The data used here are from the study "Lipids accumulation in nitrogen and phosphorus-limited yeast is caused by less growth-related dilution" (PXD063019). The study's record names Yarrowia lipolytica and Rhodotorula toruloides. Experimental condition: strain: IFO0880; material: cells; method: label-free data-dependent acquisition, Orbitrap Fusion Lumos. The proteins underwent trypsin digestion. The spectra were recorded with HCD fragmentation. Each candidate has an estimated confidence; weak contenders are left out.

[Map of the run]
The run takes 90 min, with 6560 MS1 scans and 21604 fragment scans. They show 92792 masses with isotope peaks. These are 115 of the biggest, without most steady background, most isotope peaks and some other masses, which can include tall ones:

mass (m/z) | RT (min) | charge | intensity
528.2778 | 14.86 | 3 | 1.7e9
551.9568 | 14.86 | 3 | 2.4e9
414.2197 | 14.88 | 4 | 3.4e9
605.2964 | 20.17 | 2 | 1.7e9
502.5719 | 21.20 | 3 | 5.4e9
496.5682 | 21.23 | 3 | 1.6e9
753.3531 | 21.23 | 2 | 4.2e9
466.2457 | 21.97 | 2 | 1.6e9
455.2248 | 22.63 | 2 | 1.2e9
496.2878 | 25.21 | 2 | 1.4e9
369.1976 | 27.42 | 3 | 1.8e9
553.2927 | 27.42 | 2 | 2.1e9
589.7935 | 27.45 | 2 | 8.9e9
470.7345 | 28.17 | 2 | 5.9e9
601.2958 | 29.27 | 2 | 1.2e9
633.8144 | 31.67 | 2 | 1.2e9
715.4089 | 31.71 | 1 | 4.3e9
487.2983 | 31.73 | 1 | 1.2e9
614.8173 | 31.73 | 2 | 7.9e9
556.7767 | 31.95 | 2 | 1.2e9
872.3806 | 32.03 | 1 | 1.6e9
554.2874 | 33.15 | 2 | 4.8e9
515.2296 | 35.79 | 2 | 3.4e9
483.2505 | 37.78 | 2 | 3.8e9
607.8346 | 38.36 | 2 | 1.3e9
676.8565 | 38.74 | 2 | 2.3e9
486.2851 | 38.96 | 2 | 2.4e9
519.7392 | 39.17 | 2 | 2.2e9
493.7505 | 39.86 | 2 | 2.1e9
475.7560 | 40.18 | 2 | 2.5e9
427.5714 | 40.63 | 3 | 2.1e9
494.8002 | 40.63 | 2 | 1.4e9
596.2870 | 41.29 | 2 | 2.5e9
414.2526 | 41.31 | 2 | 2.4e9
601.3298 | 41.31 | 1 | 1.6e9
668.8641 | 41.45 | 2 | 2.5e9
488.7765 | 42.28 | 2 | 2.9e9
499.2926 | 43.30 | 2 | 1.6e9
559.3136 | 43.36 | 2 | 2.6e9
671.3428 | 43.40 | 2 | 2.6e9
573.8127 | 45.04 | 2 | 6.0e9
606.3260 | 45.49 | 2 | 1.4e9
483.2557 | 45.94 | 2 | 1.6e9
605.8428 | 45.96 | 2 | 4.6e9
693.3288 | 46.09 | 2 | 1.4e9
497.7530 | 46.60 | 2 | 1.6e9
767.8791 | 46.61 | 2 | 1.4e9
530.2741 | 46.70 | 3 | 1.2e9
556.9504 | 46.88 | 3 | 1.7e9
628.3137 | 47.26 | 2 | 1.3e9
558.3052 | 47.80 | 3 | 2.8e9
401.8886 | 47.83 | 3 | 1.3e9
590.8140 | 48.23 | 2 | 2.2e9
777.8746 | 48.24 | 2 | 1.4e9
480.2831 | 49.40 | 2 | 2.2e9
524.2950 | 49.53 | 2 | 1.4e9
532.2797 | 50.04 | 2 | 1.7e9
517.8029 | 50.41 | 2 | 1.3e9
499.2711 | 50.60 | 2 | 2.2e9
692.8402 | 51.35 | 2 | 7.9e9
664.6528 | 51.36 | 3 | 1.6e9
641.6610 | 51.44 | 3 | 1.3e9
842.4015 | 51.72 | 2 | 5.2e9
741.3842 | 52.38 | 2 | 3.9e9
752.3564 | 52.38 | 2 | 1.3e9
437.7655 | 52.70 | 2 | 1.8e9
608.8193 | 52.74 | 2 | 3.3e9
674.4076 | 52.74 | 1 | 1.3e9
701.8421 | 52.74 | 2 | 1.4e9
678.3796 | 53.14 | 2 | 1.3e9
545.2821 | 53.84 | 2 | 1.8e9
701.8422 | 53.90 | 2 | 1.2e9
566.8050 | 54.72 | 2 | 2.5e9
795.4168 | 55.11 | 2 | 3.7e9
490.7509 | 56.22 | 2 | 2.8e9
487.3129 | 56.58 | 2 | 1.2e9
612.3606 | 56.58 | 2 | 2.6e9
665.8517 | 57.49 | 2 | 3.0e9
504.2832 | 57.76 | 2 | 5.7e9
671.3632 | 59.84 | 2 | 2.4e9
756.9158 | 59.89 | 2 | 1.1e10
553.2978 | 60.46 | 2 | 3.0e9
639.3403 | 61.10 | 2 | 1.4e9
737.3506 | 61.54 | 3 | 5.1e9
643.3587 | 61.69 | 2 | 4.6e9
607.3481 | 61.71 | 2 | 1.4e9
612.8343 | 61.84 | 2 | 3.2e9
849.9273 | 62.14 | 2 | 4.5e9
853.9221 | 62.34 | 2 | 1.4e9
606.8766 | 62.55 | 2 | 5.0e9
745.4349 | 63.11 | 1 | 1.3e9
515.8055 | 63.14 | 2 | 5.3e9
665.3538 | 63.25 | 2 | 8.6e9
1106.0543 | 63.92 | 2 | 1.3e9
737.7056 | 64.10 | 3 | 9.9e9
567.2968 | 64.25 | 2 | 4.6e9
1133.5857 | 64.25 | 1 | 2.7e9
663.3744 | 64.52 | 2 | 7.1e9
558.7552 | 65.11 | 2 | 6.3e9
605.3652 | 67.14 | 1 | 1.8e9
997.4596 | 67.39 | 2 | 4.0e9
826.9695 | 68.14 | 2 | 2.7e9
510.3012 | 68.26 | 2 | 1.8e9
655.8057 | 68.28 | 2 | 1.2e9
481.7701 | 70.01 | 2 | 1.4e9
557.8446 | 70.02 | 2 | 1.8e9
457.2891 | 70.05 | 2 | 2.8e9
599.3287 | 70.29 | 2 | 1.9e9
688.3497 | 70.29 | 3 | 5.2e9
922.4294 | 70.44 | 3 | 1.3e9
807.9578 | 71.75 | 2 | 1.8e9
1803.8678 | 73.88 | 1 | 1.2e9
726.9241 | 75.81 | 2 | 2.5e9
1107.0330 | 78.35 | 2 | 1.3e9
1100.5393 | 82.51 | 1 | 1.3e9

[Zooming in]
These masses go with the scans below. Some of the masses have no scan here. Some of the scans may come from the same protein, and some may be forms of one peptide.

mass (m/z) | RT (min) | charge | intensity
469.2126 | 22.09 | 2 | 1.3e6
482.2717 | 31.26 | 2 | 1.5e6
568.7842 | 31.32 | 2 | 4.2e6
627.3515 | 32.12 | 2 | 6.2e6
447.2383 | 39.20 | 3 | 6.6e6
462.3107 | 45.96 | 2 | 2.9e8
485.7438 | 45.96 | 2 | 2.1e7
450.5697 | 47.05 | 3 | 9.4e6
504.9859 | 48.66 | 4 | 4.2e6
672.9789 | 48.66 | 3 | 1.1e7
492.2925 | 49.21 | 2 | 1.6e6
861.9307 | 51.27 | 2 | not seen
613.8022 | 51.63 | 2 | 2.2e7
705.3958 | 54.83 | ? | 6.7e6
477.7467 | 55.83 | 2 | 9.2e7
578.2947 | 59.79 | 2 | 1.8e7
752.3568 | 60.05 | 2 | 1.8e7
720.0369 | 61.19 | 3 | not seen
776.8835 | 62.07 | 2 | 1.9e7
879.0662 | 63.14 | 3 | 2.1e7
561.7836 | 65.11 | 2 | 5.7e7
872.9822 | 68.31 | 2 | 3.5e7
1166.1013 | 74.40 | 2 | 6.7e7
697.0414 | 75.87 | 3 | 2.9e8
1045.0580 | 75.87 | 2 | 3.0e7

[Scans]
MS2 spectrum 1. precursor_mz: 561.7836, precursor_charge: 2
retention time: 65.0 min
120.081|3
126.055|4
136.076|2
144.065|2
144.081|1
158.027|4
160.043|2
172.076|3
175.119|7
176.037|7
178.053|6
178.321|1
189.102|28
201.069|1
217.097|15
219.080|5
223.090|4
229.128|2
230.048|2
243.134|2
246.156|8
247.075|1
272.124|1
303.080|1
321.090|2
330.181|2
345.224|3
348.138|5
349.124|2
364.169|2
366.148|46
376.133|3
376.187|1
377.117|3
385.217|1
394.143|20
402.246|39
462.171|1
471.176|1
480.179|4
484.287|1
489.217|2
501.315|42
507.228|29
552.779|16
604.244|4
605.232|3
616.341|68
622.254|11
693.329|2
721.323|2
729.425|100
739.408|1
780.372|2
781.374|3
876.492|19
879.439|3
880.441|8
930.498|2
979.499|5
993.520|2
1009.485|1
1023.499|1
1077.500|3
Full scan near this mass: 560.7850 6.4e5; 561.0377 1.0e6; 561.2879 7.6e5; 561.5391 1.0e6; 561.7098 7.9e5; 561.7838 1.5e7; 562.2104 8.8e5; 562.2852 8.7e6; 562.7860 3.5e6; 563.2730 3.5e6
Identified fragments: none
Putative IDs: unassigned

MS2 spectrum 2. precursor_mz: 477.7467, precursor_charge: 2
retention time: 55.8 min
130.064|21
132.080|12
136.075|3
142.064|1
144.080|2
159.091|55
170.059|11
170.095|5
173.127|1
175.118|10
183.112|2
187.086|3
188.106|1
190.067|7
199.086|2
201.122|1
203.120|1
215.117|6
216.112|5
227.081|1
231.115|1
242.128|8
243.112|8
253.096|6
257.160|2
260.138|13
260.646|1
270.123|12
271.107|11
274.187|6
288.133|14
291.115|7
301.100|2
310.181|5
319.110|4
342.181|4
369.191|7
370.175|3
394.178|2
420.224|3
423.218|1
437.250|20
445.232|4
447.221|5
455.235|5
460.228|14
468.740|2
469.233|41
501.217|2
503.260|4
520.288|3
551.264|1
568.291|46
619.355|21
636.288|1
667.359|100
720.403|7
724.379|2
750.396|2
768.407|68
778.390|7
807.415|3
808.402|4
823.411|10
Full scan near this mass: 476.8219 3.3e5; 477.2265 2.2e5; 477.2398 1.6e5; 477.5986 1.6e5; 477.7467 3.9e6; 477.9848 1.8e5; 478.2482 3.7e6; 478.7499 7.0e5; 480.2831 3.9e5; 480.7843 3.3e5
Identified fragments: 175.118: y1 +R; 274.187: y2 +V; 437.250: y3 +Y; 568.291: y4 +M; 667.359: y5 +V; 768.407: y6 +T; 288.133: b2 +WT; 257.160: y2-17; 420.224: y3-17; 551.264: y4-17; 750.396: y6-18; 270.123: b2-18; 369.191: b3-18; 260.138: a2; 468.740: parent-18^2; 469.233: parent-17^2; 173.127: internal-TV-28; 183.112: internal-TV-18; 201.122: internal-TV; 203.120: internal-VM-28; 231.115: internal-VM; 394.178: internal-VMY; 136.075: imm. Y; 159.091: imm. W
Putative IDs:
1) WTVMYVR (0.99)

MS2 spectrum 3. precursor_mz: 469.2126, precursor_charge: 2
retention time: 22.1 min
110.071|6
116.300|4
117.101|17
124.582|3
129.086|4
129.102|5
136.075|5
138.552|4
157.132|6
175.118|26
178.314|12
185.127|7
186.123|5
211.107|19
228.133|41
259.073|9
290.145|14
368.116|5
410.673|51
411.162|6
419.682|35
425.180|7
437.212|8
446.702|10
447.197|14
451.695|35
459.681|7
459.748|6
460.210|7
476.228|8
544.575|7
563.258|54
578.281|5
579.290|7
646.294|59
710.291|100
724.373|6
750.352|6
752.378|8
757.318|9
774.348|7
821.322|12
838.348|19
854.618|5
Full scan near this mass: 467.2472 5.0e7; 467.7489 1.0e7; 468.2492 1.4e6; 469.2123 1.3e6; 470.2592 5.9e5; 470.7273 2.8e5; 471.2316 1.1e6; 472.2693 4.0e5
Identified fragments: 175.118: y1 +R; 290.145: y2 +D; 476.228: y3 +W; 563.258: y4 +S; 710.291: y5 +M[Oxidation]; 838.348: y6 +Q; 419.682: y6^2; 228.133: b2 +VQ; 646.294: y5-64; 774.348: y6-64; 821.322: y6-17; 410.673: y6-18^2; 411.162: y6-17^2; 211.107: b2-17; 437.212: parent-64^2; 460.210: parent-18^2
Putative IDs:
1) VQM[Oxidation]SWDR (0.99)

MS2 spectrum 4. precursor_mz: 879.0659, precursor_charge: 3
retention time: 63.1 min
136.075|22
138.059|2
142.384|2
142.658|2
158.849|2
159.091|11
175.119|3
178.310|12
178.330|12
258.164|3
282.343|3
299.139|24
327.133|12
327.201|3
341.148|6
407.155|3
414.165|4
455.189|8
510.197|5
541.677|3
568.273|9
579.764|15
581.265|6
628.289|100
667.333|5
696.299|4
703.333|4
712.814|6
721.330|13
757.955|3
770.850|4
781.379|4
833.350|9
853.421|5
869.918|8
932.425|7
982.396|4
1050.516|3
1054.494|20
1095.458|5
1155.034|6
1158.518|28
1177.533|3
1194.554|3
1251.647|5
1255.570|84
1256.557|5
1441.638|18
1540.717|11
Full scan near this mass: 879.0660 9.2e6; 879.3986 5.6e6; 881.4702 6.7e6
Identified fragments: 175.119: y1 +R; 581.265: y4 +YNE; 696.299: y5 +D; 833.350: y6 +H; 932.425: y7 +V; 1158.518: y9 +PE; 579.764: y9^2; 1255.570: y10 +P; 628.289: y10^2; 1441.638: y11 +W; 721.330: y11^2; 1540.717: y12 +V; 770.850: y12^2; 1054.494: y17^2; 1155.034: y19^2 +SN; 327.133: b2 +YY; 414.165: b3 +S; 982.396: b8; 1095.458: b9 +I; 1194.554: b10 +V; 712.814: y11-17^2; 510.197: b4-18; 1177.533: b10-17; 299.139: a2; 327.201: internal-NIV; 341.148: internal-PDQ; 407.155: internal-YNE; 455.189: internal-NPDQ; 568.273: internal-PDQNI; 136.075: imm. Y; 159.091: imm. W
Putative IDs:
1) YYSNPDQNIVWPPEVHDYNER (0.99)

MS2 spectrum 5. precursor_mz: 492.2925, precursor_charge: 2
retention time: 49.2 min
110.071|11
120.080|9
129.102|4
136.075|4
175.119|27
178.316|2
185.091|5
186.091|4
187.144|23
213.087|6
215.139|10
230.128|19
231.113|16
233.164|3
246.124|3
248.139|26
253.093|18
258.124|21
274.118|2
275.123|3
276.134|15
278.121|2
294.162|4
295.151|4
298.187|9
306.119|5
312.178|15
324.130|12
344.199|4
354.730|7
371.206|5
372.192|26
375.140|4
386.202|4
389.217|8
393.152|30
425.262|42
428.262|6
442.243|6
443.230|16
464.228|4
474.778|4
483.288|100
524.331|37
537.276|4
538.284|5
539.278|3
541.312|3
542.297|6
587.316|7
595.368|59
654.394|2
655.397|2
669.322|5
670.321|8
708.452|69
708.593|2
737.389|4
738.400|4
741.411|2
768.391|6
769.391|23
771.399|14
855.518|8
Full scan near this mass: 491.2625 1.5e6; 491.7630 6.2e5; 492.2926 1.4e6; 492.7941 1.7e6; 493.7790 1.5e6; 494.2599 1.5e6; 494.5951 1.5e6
Identified fragments: 175.119: y1 +R; 312.178: y2 +H; 425.262: y3 +L; 524.331: y4 +V; 595.368: y5 +A; 298.187: y5^2; 708.452: y6 +L; 354.730: y6^2; 855.518: y7 +F; 428.262: y7^2; 276.134: b2 +QF; 389.217: b3 +L; 295.151: y2-17; 258.124: b2-18; 371.206: b3-18; 372.192: b3-17; 442.243: b4-18; 443.230: b4-17; 541.312: b5-18; 542.297: b5-17; 654.394: b6-18; 248.139: a2; 483.288: parent-18^2; 110.071: imm. H; 120.080: imm. F
Putative IDs:
1) QFLAVLHR (0.99)

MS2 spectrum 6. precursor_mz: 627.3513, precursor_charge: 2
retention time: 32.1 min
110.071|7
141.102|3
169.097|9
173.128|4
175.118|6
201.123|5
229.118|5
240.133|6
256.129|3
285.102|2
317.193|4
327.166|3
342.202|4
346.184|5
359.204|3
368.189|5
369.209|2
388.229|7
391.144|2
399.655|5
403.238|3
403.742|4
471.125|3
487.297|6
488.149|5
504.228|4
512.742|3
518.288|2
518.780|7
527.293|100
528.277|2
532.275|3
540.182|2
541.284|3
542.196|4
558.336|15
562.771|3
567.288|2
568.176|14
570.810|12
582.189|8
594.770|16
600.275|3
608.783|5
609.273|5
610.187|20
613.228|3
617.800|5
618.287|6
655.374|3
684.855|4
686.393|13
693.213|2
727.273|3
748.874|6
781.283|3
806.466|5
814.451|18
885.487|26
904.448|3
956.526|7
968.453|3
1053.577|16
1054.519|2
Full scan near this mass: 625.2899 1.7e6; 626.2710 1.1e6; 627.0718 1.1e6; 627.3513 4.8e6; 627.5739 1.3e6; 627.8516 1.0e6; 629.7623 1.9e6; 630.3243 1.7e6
Identified fragments: 175.118: y1 +R; 317.193: y3 +AA; 388.229: y4 +A; 487.297: y5 +V; 558.336: y6 +A; 686.393: y7 +Q; 814.451: y8 +Q; 885.487: y9 +A; 956.526: y10 +A; 1053.577: y11 +P; 527.293: y11^2; 570.810: y12^2 +S; 201.123: b2 +IS; 369.209: b4 +PA; 518.780: y11-17^2; 173.128: a2; 141.102: internal-PA-28; 169.097: internal-PA; 240.133: internal-PAA; 256.129: internal-SPA; 327.166: internal-SPAA; 368.189: internal-PAAQ; 567.288: internal-PAAQQA
Putative IDs:
1) ISPAAQQAVAAAR (0.99)

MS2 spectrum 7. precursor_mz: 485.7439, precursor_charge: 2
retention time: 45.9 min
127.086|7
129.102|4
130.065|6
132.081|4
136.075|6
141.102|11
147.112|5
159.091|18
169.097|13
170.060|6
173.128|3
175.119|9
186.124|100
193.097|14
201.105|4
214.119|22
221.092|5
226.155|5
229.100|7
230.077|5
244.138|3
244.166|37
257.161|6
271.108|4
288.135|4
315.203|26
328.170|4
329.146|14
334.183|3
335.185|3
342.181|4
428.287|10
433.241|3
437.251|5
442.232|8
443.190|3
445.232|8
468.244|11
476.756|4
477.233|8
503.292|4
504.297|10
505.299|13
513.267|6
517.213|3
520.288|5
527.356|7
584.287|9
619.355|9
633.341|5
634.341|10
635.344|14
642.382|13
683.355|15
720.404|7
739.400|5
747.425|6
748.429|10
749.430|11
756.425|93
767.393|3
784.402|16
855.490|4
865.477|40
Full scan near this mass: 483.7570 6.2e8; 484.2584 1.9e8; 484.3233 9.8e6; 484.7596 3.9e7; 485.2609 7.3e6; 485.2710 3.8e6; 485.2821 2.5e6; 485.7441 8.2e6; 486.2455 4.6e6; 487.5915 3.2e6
Relative to scan 2, this peptide measures about 15.99 Da heavier. Shared peaks include that scan's b2, y1 and y3. Shifted by that mass: scan 2's y4 to 584.287, y5 to 683.355, y6 to 784.402.
Identified fragments: 175.119: y1 +R; 437.251: y3 +YV; 584.287: y4 +M[Oxidation]; 683.355: y5 +V; 342.181: y5^2; 784.402: y6 +T; 288.135: b2 +WT; 257.161: y2-17; 520.288: y4-64; 619.355: y5-64; 720.404: y6-64; 477.233: parent-17^2; 136.075: imm. Y; 159.091: imm. W
Putative IDs:
1) WTVM[Oxidation]YVR (0.90)

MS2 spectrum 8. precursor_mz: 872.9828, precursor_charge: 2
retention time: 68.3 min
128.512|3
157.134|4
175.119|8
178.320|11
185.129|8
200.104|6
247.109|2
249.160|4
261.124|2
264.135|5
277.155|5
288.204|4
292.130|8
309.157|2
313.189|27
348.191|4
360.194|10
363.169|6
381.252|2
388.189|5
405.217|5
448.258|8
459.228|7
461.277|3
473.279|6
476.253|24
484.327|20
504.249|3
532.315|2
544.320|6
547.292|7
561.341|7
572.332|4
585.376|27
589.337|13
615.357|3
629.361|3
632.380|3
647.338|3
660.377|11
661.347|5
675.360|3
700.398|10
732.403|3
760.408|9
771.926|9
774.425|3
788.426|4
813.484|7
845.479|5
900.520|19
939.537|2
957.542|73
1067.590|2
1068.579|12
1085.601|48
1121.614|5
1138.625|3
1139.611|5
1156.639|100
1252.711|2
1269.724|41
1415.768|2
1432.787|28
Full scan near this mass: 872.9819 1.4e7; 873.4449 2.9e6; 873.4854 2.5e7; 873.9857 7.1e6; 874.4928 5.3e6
Identified fragments: 175.119: y1 +R; 288.204: y2 +L; 484.327: y4 +PV; 585.376: y5 +T; 700.398: y6 +D; 813.484: y7 +L; 900.520: y8 +S; 957.542: y9 +G; 1085.601: y10 +Q; 1156.639: y11 +A; 1269.724: y12 +L; 1432.787: y13 +Y; 185.129: b2 +LA; 313.189: b3 +Q; 476.253: b4 +Y; 589.337: b5 +L; 660.377: b6 +A; 939.537: y9-18; 1067.590: y10-18; 1068.579: y10-17; 1138.625: y11-18; 1139.611: y11-17; 1415.768: y13-17; 771.926: y14-18^2; 459.228: b4-17; 157.134: a2; 448.258: a4; 561.341: a5; 632.380: a6; 200.104: internal-AQ; 249.160: internal-YL-28; 264.135: internal-QY-28; 277.155: internal-YL; 292.130: internal-QY; 348.191: internal-YLA; 363.169: internal-AQY; 405.217: internal-QYL
Putative IDs:
1) LAQYLAQGSLDTPVLR (0.99)

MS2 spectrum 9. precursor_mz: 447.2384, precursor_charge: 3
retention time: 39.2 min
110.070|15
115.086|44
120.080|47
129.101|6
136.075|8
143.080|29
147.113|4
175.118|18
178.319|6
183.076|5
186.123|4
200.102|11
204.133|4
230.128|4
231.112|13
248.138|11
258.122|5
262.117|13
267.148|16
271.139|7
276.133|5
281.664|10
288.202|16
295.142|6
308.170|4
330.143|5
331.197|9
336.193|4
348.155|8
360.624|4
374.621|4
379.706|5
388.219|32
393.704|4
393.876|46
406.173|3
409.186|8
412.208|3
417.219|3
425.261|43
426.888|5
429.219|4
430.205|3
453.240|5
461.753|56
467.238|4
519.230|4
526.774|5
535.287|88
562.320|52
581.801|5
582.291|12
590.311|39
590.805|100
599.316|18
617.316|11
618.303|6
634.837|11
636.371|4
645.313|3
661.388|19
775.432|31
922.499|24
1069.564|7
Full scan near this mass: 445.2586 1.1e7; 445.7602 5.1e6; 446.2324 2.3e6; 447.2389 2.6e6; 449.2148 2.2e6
Identified fragments: 175.118: y1 +R; 288.202: y2 +L; 425.261: y3 +H; 562.320: y4 +H; 281.664: y4^2; 661.388: y5 +V; 331.197: y5^2; 775.432: y6 +N; 388.219: y6^2; 922.499: y7 +F; 461.753: y7^2; 1069.564: y8 +F; 535.287: y8^2; 599.316: y9^2 +Q; 634.837: y10^2 +A; 143.080: b2 +AA; 271.139: b3 +Q; 379.706: y6-17^2; 453.240: y7-17^2; 526.774: y8-17^2; 590.805: y9-17^2; 115.086: a2; 200.102: internal-AQ; 248.138: internal-QF-28; 262.117: internal-FN; 267.148: internal-FF-28; 276.133: internal-QF; 295.142: internal-FF; 409.186: internal-FFN; 110.070: imm. H; 120.080: imm. F
Putative IDs:
1) AAQFFNVHHLR (0.99)

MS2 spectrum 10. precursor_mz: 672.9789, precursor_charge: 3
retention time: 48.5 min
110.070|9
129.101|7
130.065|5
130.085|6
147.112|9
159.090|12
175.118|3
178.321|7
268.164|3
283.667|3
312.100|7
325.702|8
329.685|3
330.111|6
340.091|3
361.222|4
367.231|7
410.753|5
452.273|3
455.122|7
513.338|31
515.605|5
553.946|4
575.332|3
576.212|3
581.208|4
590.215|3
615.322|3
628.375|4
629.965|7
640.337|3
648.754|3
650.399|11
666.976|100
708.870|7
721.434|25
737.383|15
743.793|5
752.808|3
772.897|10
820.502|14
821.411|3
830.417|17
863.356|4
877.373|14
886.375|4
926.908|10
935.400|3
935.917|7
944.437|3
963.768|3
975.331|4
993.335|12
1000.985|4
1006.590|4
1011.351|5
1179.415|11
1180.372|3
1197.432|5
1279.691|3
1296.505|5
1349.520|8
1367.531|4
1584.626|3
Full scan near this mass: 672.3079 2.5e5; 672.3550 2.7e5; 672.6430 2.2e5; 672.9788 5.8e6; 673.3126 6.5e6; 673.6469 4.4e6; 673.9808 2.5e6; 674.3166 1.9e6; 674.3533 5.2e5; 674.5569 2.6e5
Identified fragments: 147.112: y1 +K; 513.338: y5; 650.399: y6 +H; 325.702: y6^2; 721.434: y7 +A; 361.222: y7^2; 820.502: y8 +V; 410.753: y8^2; 1006.590: y9 +W; 1279.691: y12 +DGT; 640.337: y12^2; 708.870: y13^2 +H; 737.383: y14^2 +G; 772.897: y15^2 +A; 515.605: y15^3; 830.417: y16^2 +D; 553.946: y16^3; 944.437: y17^2 +C[Nethylmaleimide]; 629.965: y17^3; 1011.351: b9; 1197.432: b10 +W; 1296.505: b11 +V; 648.754: b11^2; 1367.531: b12 +A; 752.808: b13^2 +H; 886.375: b16^2 +PGL; 935.917: b17^2 +V; 129.101: y1-18; 130.085: y1-17; 821.411: y16-18^2; 340.091: b2-18; 455.122: b3-18; 993.335: b9-18; 1179.415: b10-18; 590.215: b10-18^2; 1349.520: b12-18; 743.793: b13-18^2; 877.373: b16-18^2; 926.908: b17-18^2; 330.111: a2; 666.976: parent-18^3; 268.164: internal-PGL; 110.070: imm. H; 159.090: imm. W
Putative IDs:
1) EC[Nethylmaleimide]DAGHDGTWVAHPGLVK (0.99)

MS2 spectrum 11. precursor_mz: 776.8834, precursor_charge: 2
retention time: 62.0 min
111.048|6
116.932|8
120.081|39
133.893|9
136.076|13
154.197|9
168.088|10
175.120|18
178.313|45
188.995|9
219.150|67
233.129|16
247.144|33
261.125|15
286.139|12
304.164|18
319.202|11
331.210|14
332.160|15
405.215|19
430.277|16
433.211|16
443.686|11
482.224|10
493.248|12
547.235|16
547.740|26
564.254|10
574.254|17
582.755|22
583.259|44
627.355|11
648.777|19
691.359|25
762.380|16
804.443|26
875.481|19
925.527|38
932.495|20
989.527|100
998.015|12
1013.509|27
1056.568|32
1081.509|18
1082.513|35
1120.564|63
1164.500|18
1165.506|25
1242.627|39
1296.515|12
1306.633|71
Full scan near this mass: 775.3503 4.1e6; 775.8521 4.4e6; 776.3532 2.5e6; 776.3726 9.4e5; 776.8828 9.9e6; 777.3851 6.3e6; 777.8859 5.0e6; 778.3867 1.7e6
Identified fragments: 175.120: y1 +R; 331.210: y3 +GV; 430.277: y4 +V; 691.359: y6 +NM[Oxidation]; 804.443: y7 +L; 875.481: y8 +A; 932.495: y9 +G; 989.527: y10 +G; 1120.564: y11 +M; 1306.633: y13 +GE; 247.144: b2 +FV; 304.164: b3 +G; 433.211: b4 +E; 564.254: b5 +M; 925.527: y10-64; 1056.568: y11-64; 1242.627: y13-64; 219.150: a2; 405.215: a4; 286.139: internal-VGE; 120.081: imm. F
Putative IDs:
1) FVGEMGGALNM[Oxidation]VGVR (0.99)

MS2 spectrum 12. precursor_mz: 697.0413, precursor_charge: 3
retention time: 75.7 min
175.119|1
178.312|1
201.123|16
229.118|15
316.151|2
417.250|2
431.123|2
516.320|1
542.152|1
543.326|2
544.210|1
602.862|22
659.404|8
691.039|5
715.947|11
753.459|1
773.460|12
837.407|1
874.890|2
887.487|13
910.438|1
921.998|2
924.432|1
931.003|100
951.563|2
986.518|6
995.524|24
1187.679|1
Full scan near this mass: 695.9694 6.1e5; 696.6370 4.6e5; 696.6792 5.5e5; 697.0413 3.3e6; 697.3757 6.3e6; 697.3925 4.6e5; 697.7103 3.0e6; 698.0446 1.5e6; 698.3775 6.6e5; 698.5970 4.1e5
Identified fragments: 175.119: y1 +R; 543.326: y5; 753.459: y7 +PL; 951.563: y9 +PT; 602.862: y11^2 +PR; 659.404: y12^2 +I; 715.947: y13^2 +L; 773.460: y14^2 +D; 887.487: y15^2 +C[Nethylmaleimide]; 931.003: y16^2 +S; 995.524: y17^2 +E; 229.118: b2 +VE; 316.151: b3 +S; 544.210: b4 +C[Nethylmaleimide]; 1187.679: y11-17; 921.998: y16-18^2; 986.518: y17-18^2; 201.123: a2; 691.039: parent-18^3; 431.123: internal-SC[Nethylmaleimide]D
Putative IDs:
1) VESC[Nethylmaleimide]DLIPRPTPLPTGLR (0.99)

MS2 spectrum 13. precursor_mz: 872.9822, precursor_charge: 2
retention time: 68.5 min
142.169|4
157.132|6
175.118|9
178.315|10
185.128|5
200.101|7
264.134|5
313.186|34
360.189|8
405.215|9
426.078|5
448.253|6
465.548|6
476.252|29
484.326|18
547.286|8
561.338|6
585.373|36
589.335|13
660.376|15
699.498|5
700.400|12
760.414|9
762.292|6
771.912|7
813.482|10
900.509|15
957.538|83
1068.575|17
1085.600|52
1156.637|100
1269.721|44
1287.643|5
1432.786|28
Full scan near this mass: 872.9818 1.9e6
The same precursor as scan 8 and at about the same time. The peaks in common include that scan's y6, y7, y8, y9, y10, y11, y12 and y13.
Identified fragments: 175.118: y1 +R; 484.326: y4 +PVL; 585.373: y5 +T; 700.400: y6 +D; 813.482: y7 +L; 900.509: y8 +S; 957.538: y9 +G; 1085.600: y10 +Q; 1156.637: y11 +A; 1269.721: y12 +L; 1432.786: y13 +Y; 185.128: b2 +LA; 313.186: b3 +Q; 476.252: b4 +Y; 589.335: b5 +L; 660.376: b6 +A; 1068.575: y10-17; 771.912: y14-18^2; 157.132: a2; 448.253: a4; 561.338: a5; 405.215: internal-QYL
Putative IDs:
1) LAQYLAQGSLDTPVLR (0.99)

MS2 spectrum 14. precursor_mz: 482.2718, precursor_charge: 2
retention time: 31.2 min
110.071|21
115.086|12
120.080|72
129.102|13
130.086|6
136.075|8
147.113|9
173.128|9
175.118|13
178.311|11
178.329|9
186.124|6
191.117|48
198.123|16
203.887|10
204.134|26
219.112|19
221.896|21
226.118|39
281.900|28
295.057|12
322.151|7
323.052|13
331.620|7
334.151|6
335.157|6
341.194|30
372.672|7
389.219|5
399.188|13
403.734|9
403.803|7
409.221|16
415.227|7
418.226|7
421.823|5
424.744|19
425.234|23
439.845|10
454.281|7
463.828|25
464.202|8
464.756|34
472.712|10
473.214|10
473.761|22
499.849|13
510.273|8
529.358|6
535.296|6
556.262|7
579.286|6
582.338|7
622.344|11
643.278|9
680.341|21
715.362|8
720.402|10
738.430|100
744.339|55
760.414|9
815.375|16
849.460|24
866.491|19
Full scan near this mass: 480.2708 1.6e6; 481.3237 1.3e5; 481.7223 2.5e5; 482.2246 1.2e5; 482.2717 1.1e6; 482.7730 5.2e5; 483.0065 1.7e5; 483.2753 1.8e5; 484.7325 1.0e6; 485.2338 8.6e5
Identified fragments: 147.113: y1 +K; 204.134: y2 +G; 341.194: y3 +H; 454.281: y4 +I; 582.338: y5 +Q; 738.430: y7 +GV; 866.491: y8 +Q; 226.118: b2 +PQ; 510.273: b5 +GVQ; 760.414: b7 +IH; 409.221: b8^2 +G; 129.102: y1-18; 130.086: y1-17; 186.124: y2-18; 849.460: y8-17; 425.234: y8-17^2; 198.123: a2; 473.761: parent-17^2; 110.071: imm. H
Putative IDs:
1) PQGVQIHGK (0.99)

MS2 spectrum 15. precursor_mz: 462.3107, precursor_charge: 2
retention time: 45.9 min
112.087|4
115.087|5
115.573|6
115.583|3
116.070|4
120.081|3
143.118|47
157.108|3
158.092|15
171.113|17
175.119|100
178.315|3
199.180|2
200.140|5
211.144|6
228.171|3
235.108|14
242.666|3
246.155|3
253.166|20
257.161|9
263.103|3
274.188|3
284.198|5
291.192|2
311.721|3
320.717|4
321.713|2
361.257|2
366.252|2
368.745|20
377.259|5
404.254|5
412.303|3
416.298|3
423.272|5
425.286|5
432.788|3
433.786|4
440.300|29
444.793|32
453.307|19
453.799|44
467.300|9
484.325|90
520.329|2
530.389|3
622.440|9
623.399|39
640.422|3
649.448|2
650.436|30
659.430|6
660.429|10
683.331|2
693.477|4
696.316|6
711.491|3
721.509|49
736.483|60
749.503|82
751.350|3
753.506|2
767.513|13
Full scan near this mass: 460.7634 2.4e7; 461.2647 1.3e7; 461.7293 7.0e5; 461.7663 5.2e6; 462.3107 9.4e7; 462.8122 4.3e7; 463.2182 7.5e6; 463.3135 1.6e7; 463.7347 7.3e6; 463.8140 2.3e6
Identified fragments: none
Putative IDs: unknown

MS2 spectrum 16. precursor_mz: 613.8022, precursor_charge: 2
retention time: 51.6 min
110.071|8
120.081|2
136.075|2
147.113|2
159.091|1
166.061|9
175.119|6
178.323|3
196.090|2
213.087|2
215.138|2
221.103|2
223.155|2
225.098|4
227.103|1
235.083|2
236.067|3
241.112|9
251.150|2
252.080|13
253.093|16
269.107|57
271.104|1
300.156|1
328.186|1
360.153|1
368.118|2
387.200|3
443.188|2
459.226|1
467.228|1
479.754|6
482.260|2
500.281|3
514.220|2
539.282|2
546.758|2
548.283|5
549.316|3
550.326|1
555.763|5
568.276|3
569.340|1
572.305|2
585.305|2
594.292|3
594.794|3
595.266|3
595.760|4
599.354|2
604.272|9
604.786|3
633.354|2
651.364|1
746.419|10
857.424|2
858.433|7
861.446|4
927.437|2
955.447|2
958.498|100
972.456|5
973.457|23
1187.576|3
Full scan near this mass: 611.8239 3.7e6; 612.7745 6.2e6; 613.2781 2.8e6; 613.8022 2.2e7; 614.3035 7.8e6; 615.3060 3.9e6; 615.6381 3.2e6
Identified fragments: 175.119: y1 +R; 387.200: y3 +PD; 500.281: y4 +L; 599.354: y5 +V; 746.419: y6 +F; 861.446: y7 +D; 958.498: y8 +P; 479.754: y8^2; 548.283: y9^2 +H; 269.107: b2 +MH; 539.282: y9-18^2; 241.112: a2; 213.087: internal-PD; 360.153: internal-PDF; 459.226: internal-PDFV; 572.305: internal-PDFVL; 110.071: imm. H; 120.081: imm. F
Putative IDs:
1) MHPDFVLPDR (0.99)

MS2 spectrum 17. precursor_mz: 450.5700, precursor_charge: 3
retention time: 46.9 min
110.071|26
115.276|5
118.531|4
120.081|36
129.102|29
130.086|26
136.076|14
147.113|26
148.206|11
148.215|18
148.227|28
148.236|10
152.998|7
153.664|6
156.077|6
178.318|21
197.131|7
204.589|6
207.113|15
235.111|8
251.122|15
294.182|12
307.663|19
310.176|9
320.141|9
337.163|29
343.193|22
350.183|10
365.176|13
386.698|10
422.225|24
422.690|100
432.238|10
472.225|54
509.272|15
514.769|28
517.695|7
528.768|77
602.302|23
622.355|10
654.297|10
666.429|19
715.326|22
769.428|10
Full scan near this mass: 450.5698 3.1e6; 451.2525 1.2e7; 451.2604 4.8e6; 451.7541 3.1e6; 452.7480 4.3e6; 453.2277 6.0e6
Identified fragments: 147.113: y1 +K; 294.182: y2 +F; 307.663: b4^2; 365.176: b5^2 +D; 422.690: b6^2 +D; 472.225: b7^2 +V; 528.768: b8^2 +I; 602.302: b9^2 +F; 129.102: y1-18; 130.086: y1-17; 120.081: imm. F
Putative IDs:
1) RRWDDDVIFK (0.95)

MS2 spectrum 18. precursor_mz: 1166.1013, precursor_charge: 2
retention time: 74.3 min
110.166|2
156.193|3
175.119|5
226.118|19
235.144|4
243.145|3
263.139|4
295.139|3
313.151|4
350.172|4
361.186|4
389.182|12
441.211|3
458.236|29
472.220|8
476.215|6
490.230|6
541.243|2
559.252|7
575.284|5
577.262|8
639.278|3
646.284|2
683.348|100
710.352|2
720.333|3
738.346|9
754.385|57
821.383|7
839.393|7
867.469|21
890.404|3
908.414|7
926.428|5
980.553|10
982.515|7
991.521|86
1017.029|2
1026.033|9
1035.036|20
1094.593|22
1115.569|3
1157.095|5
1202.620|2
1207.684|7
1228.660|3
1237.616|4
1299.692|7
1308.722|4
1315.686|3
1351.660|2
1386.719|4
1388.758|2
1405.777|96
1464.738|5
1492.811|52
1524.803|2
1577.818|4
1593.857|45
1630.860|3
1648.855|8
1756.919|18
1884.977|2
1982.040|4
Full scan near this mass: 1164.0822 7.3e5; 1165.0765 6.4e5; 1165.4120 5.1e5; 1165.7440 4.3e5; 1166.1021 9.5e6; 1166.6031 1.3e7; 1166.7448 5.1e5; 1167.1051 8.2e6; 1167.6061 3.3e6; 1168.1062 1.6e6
Identified fragments: 175.119: y1 +R; 361.186: y3 +GE; 458.236: y4 +P; 683.348: y6 +PQ; 754.385: y7 +A; 867.469: y8 +L; 980.553: y9 +L; 1094.593: y10 +N; 1207.684: y11 +L; 1308.722: y12 +T; 1405.777: y13 +P; 1492.811: y14 +S; 1593.857: y15 +T; 1756.919: y16 +Y; 1884.977: y17 +Q; 1982.040: y18 +P; 991.521: y18^2; 1035.036: y19^2 +S; 263.139: b2 +VY; 350.172: b3 +S; 575.284: b5 +PQ; 738.346: b6 +Y; 839.393: b7 +T; 926.428: b8 +S; 1237.616: b11 +PTL; 1351.660: b12 +N; 1464.738: b13 +L; 1577.818: b14 +L; 1648.855: b15 +A; 441.211: y4-17; 1388.758: y13-17; 982.515: y18-18^2; 1026.033: y19-18^2; 720.333: b6-18; 821.383: b7-18; 908.414: b8-18; 1630.860: b15-18; 235.144: a2; 710.352: a6; 1157.095: parent-18^2; 226.118: internal-PQ; 295.139: internal-SPQ-18; 313.151: internal-SPQ; 389.182: internal-PQY; 476.215: internal-YSPQ; 490.230: internal-PQYT; 577.262: internal-PQYTS
Putative IDs:
1) VYSPQYTSPTLNLLAPQPGER (0.99)

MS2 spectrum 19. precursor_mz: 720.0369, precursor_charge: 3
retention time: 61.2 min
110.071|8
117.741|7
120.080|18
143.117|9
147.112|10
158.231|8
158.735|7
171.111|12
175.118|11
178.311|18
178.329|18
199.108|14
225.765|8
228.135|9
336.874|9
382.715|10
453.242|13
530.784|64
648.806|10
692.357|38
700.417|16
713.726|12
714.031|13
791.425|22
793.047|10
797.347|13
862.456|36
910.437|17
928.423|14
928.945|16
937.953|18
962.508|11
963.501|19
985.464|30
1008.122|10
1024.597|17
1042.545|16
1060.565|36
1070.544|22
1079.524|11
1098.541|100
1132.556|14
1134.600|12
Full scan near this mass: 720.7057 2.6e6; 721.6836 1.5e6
Identified fragments: 147.112: y1 +K; 692.357: y7; 791.425: y8 +V; 862.456: y9 +A; 963.501: y10 +T; 1060.565: y11 +P; 530.784: y11^2; 937.953: y18^2; 171.111: b2 +GL; 928.423: b8; 985.464: b9 +G; 1098.541: b10 +L; 1042.545: y11-18; 928.945: y18-18^2; 910.437: b8-18; 143.117: a2; 1070.544: a10; 714.031: parent-18^3; 199.108: internal-PT
Putative IDs:
1) GLLN[Deamidated]ERDEGLPTAVTNATSAK (0.90)

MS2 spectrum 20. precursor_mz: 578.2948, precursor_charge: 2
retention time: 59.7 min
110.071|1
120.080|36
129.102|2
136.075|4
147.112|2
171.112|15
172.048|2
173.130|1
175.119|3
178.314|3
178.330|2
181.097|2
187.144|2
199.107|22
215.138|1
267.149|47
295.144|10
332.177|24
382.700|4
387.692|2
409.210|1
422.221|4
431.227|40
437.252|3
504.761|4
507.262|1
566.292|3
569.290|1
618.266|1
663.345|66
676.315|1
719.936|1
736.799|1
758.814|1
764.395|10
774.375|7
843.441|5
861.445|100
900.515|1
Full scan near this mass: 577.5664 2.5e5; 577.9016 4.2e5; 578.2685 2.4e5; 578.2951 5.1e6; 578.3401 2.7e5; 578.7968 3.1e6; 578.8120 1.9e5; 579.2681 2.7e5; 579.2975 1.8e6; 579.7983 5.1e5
Identified fragments: 175.119: y1 +R; 437.252: y3 +VY; 566.292: y4 +E; 663.345: y5 +P; 332.177: y5^2; 764.395: y6 +T; 382.700: y6^2; 861.445: y7 +P; 431.227: y7^2; 504.761: y8^2 +F; 295.144: b2 +FF; 843.441: y7-18; 422.221: y7-18^2; 267.149: a2; 569.290: parent-18^2; 171.112: internal-PT-28; 181.097: internal-PT-18; 199.107: internal-PT; 120.080: imm. F; 136.075: imm. Y
Putative IDs:
1) FFPTPEVYR (0.99)

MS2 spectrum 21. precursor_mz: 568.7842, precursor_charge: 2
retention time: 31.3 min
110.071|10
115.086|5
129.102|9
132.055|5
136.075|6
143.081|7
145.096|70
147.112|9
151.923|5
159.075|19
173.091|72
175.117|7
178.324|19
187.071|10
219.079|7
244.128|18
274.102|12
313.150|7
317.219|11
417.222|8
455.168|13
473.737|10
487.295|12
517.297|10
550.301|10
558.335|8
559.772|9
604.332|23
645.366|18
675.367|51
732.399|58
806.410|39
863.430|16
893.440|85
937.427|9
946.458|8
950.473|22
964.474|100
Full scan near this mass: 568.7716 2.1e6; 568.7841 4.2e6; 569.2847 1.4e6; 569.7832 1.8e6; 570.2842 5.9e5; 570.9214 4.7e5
Identified fragments: 147.112: y1 +K; 317.219: y3 +GI; 517.297: y5 +AE; 604.332: y6 +S; 675.367: y7 +A; 806.410: y8 +M; 893.440: y9 +S; 964.474: y10 +A; 173.091: b2 +TA; 244.128: b3 +A; 129.102: y1-18; 946.458: y10-18; 473.737: y10-18^2; 313.150: b4-18; 145.096: a2; 559.772: parent-18^2; 115.086: internal-AA-28; 143.081: internal-AA; 159.075: internal-AS; 187.071: internal-EG; 219.079: internal-SM
Putative IDs:
1) TAASMASAEGIK (0.99)

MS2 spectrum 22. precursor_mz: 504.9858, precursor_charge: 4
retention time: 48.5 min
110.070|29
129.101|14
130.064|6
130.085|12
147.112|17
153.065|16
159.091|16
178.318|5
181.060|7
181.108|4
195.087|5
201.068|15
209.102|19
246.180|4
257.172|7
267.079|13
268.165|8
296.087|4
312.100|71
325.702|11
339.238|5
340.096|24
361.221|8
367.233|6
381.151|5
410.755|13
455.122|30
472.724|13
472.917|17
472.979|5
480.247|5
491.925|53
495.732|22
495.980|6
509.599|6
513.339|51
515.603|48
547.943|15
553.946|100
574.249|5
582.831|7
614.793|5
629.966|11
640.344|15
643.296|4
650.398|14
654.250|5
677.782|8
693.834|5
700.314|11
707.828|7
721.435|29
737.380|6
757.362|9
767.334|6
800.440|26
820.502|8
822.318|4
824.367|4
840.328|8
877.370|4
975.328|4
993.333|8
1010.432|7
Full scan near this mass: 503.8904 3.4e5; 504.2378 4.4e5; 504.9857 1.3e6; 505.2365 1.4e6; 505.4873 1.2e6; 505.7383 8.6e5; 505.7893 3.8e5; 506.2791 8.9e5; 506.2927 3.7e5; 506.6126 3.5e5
Same neutral mass as scan 10, in a different charge state and at about the same time. The peaks in common include that scan's y7^2, y8, y8^2, y12^2, y14^2, y15^3, y16^3 and y17^3.
Identified fragments: 147.112: y1 +K; 246.180: y2 +V; 513.339: y5 +PGL; 257.172: y5^2; 650.398: y6 +H; 325.702: y6^2; 721.435: y7 +A; 361.221: y7^2; 820.502: y8 +V; 410.755: y8^2; 582.831: y11^2 +GTW; 640.344: y12^2 +D; 472.917: y13^3 +H; 737.380: y14^2 +G; 491.925: y14^3; 515.603: y15^3 +A; 553.946: y16^3 +D; 629.966: y17^3 +C[Nethylmaleimide]; 472.724: y17^4; 129.101: y1-18; 130.085: y1-17; 340.096: b2-18; 455.122: b3-18; 993.333: b9-18; 877.370: b16-18^2; 181.108: internal-AH-28; 195.087: internal-GH; 209.102: internal-AH; 268.165: internal-PGL; 367.233: internal-PGLV; 381.151: internal-DAGH; 110.070: imm. H; 159.091: imm. W; 472.979: y17^4 M+1
Putative IDs:
1) EC[Nethylmaleimide]DAGHDGTWVAHPGLVK (0.99)

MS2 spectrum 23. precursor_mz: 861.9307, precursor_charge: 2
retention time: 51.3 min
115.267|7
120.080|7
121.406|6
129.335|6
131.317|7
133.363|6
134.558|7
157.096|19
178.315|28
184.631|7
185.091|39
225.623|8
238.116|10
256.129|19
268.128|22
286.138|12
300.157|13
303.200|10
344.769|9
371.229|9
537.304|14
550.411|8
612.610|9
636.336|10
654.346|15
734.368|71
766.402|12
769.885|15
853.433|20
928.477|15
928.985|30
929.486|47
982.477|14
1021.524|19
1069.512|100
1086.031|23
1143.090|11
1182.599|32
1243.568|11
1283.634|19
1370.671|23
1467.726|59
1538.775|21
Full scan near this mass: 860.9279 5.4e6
Identified fragments: 303.200: y3 +GVK; 537.304: y5 +SF; 766.402: y8 +SAA; 853.433: y9 +S; 982.477: y10 +E; 1069.512: y11 +S; 1182.599: y12 +I; 1283.634: y13 +T; 1370.671: y14 +S; 1467.726: y15 +P; 734.368: y15^2; 1538.775: y16 +A; 769.885: y16^2; 185.091: b2 +SP; 256.129: b3 +A; 654.346: b7; 238.116: b3-18; 636.336: b7-18; 157.096: a2; 268.128: internal-PST-18; 286.138: internal-PST; 120.080: imm. F
Putative IDs:
1) SPAPSTISESSAASFGVK (0.99)

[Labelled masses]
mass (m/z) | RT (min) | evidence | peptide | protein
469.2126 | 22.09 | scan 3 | VQM[Oxidation]SWDR | TPT-domain-containing protein (A0A2T0A3G7)
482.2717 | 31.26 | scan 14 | PQGVQIHGK | Malate synthase (A0A061AK45)
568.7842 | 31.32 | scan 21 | TAASMASAEGIK | TPT-domain-containing protein (A0A2T0A3G7)
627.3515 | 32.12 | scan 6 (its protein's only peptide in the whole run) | ISPAAQQAVAAAR | 40S ribosomal protein S26 (A0A0K3CG32) (rests on one peptide)
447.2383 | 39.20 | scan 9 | AAQFFNVHHLR | BY PROTMAP: gi|647403223|emb|CDR49365.1| RHTO0S26e00276g1_1 [Rhodosporidium toruloides] (A0A0K3C9R7)
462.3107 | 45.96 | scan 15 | not assigned | -
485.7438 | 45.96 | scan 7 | WTVM[Oxidation]YVR | Cyclopropane-fatty-acyl-phospholipid synthase (A0A0K3CDA0)
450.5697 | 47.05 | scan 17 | RRWDDDVIFK | BY PROTMAP: gi|472587117|gb|EMS24616.1| protein CWC15 [Rhodosporidium toruloides NP11] gi|647394697|emb|CDR35930.1| RHTO0S01e10396g1_1 [Rhodosporidium toruloides] (A0A0K3C9S2)
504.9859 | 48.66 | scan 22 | EC[Nethylmaleimide]DAGHDGTWVAHPGLVK | Malate synthase (A0A061AK45)
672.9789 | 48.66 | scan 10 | EC[Nethylmaleimide]DAGHDGTWVAHPGLVK | Malate synthase (A0A061AK45)
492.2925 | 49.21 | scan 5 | QFLAVLHR | Malate synthase (A0A061AK45)
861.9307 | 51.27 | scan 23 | SPAPSTISESSAASFGVK | BY PROTMAP: gi|472587117|gb|EMS24616.1| protein CWC15 [Rhodosporidium toruloides NP11] gi|647394697|emb|CDR35930.1| RHTO0S01e10396g1_1 [Rhodosporidium toruloides] (A0A0K3C9S2)
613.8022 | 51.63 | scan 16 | MHPDFVLPDR | Malate synthase (A0A061AK45)
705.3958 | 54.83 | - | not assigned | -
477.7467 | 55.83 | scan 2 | WTVMYVR | Cyclopropane-fatty-acyl-phospholipid synthase (A0A0K3CDA0)
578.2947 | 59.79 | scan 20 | FFPTPEVYR | Cyclopropane-fatty-acyl-phospholipid synthase (A0A0K3CDA0)
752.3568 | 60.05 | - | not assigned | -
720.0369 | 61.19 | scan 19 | GLLN[Deamidated]ERDEGLPTAVTNATSAK | TPT-domain-containing protein (A0A2T0A3G7)
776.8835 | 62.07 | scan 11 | FVGEMGGALNM[Oxidation]VGVR | Cyclopropane-fatty-acyl-phospholipid synthase (A0A0K3CDA0)
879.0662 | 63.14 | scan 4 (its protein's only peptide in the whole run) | YYSNPDQNIVWPPEVHDYNER | Protein-serine/threonine kinase (A0A2T0A387) (rests on one peptide)
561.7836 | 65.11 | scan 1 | not assigned | -
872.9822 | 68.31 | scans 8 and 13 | LAQYLAQGSLDTPVLR | BY PROTMAP: gi|647403223|emb|CDR49365.1| RHTO0S26e00276g1_1 [Rhodosporidium toruloides] (A0A0K3C9R7)
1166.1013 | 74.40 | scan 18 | VYSPQYTSPTLNLLAPQPGER | Cyclopropane-fatty-acyl-phospholipid synthase (A0A0K3CDA0)
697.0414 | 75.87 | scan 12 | VESC[Nethylmaleimide]DLIPRPTPLPTGLR | Cyclopropane-fatty-acyl-phospholipid synthase (A0A0K3CDA0)
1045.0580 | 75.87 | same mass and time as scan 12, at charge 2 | VESC[Nethylmaleimide]DLIPRPTPLPTGLR | Cyclopropane-fatty-acyl-phospholipid synthase (A0A0K3CDA0)

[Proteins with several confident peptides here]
- Scans 2, 7, 11, 12, 18 and 20: 5 peptides of Cyclopropane-fatty-acyl-phospholipid synthase (FGENESH: predicted gene_4.199, A0A0K3CDA0). These scans cover residues 23-43, 152-166, 187-195, 205-222 and 269-275 of its 283 residues.
- Scans 3, 19 and 21: 3 peptides of TPT-domain-containing protein (AAT19DRAFT_16430, A0A2T0A3G7). These scans cover residues 24-56 and 121-127 of its 340 residues.
- Scans 5, 10, 14, 16 and 22: 4 peptides of Malate synthase (RHTO0S_01e05138g, A0A061AK45). These scans cover residues 14-22, 37-44, 296-305 and 364-381 of its 546 residues.
- Scans 8, 9 and 13: 2 peptides of BY PROTMAP: gi|647403223|emb|CDR49365.1| RHTO0S26e00276g1_1 [Rhodosporidium toruloides] (FGENESH: predicted gene_4.141, A0A0K3C9R7). These scans cover residues 118-144 of its 880 residues.
- Scans 17 and 23: 2 peptides of BY PROTMAP: gi|472587117|gb|EMS24616.1| protein CWC15 [Rhodosporidium toruloides NP11] gi|647394697|emb|CDR35930.1| RHTO0S01e10396g1_1 [Rhodosporidium toruloides] (FGENESH: predicted gene_2.427, A0A0K3C9S2). These scans cover residues 212-239 of its 292 residues.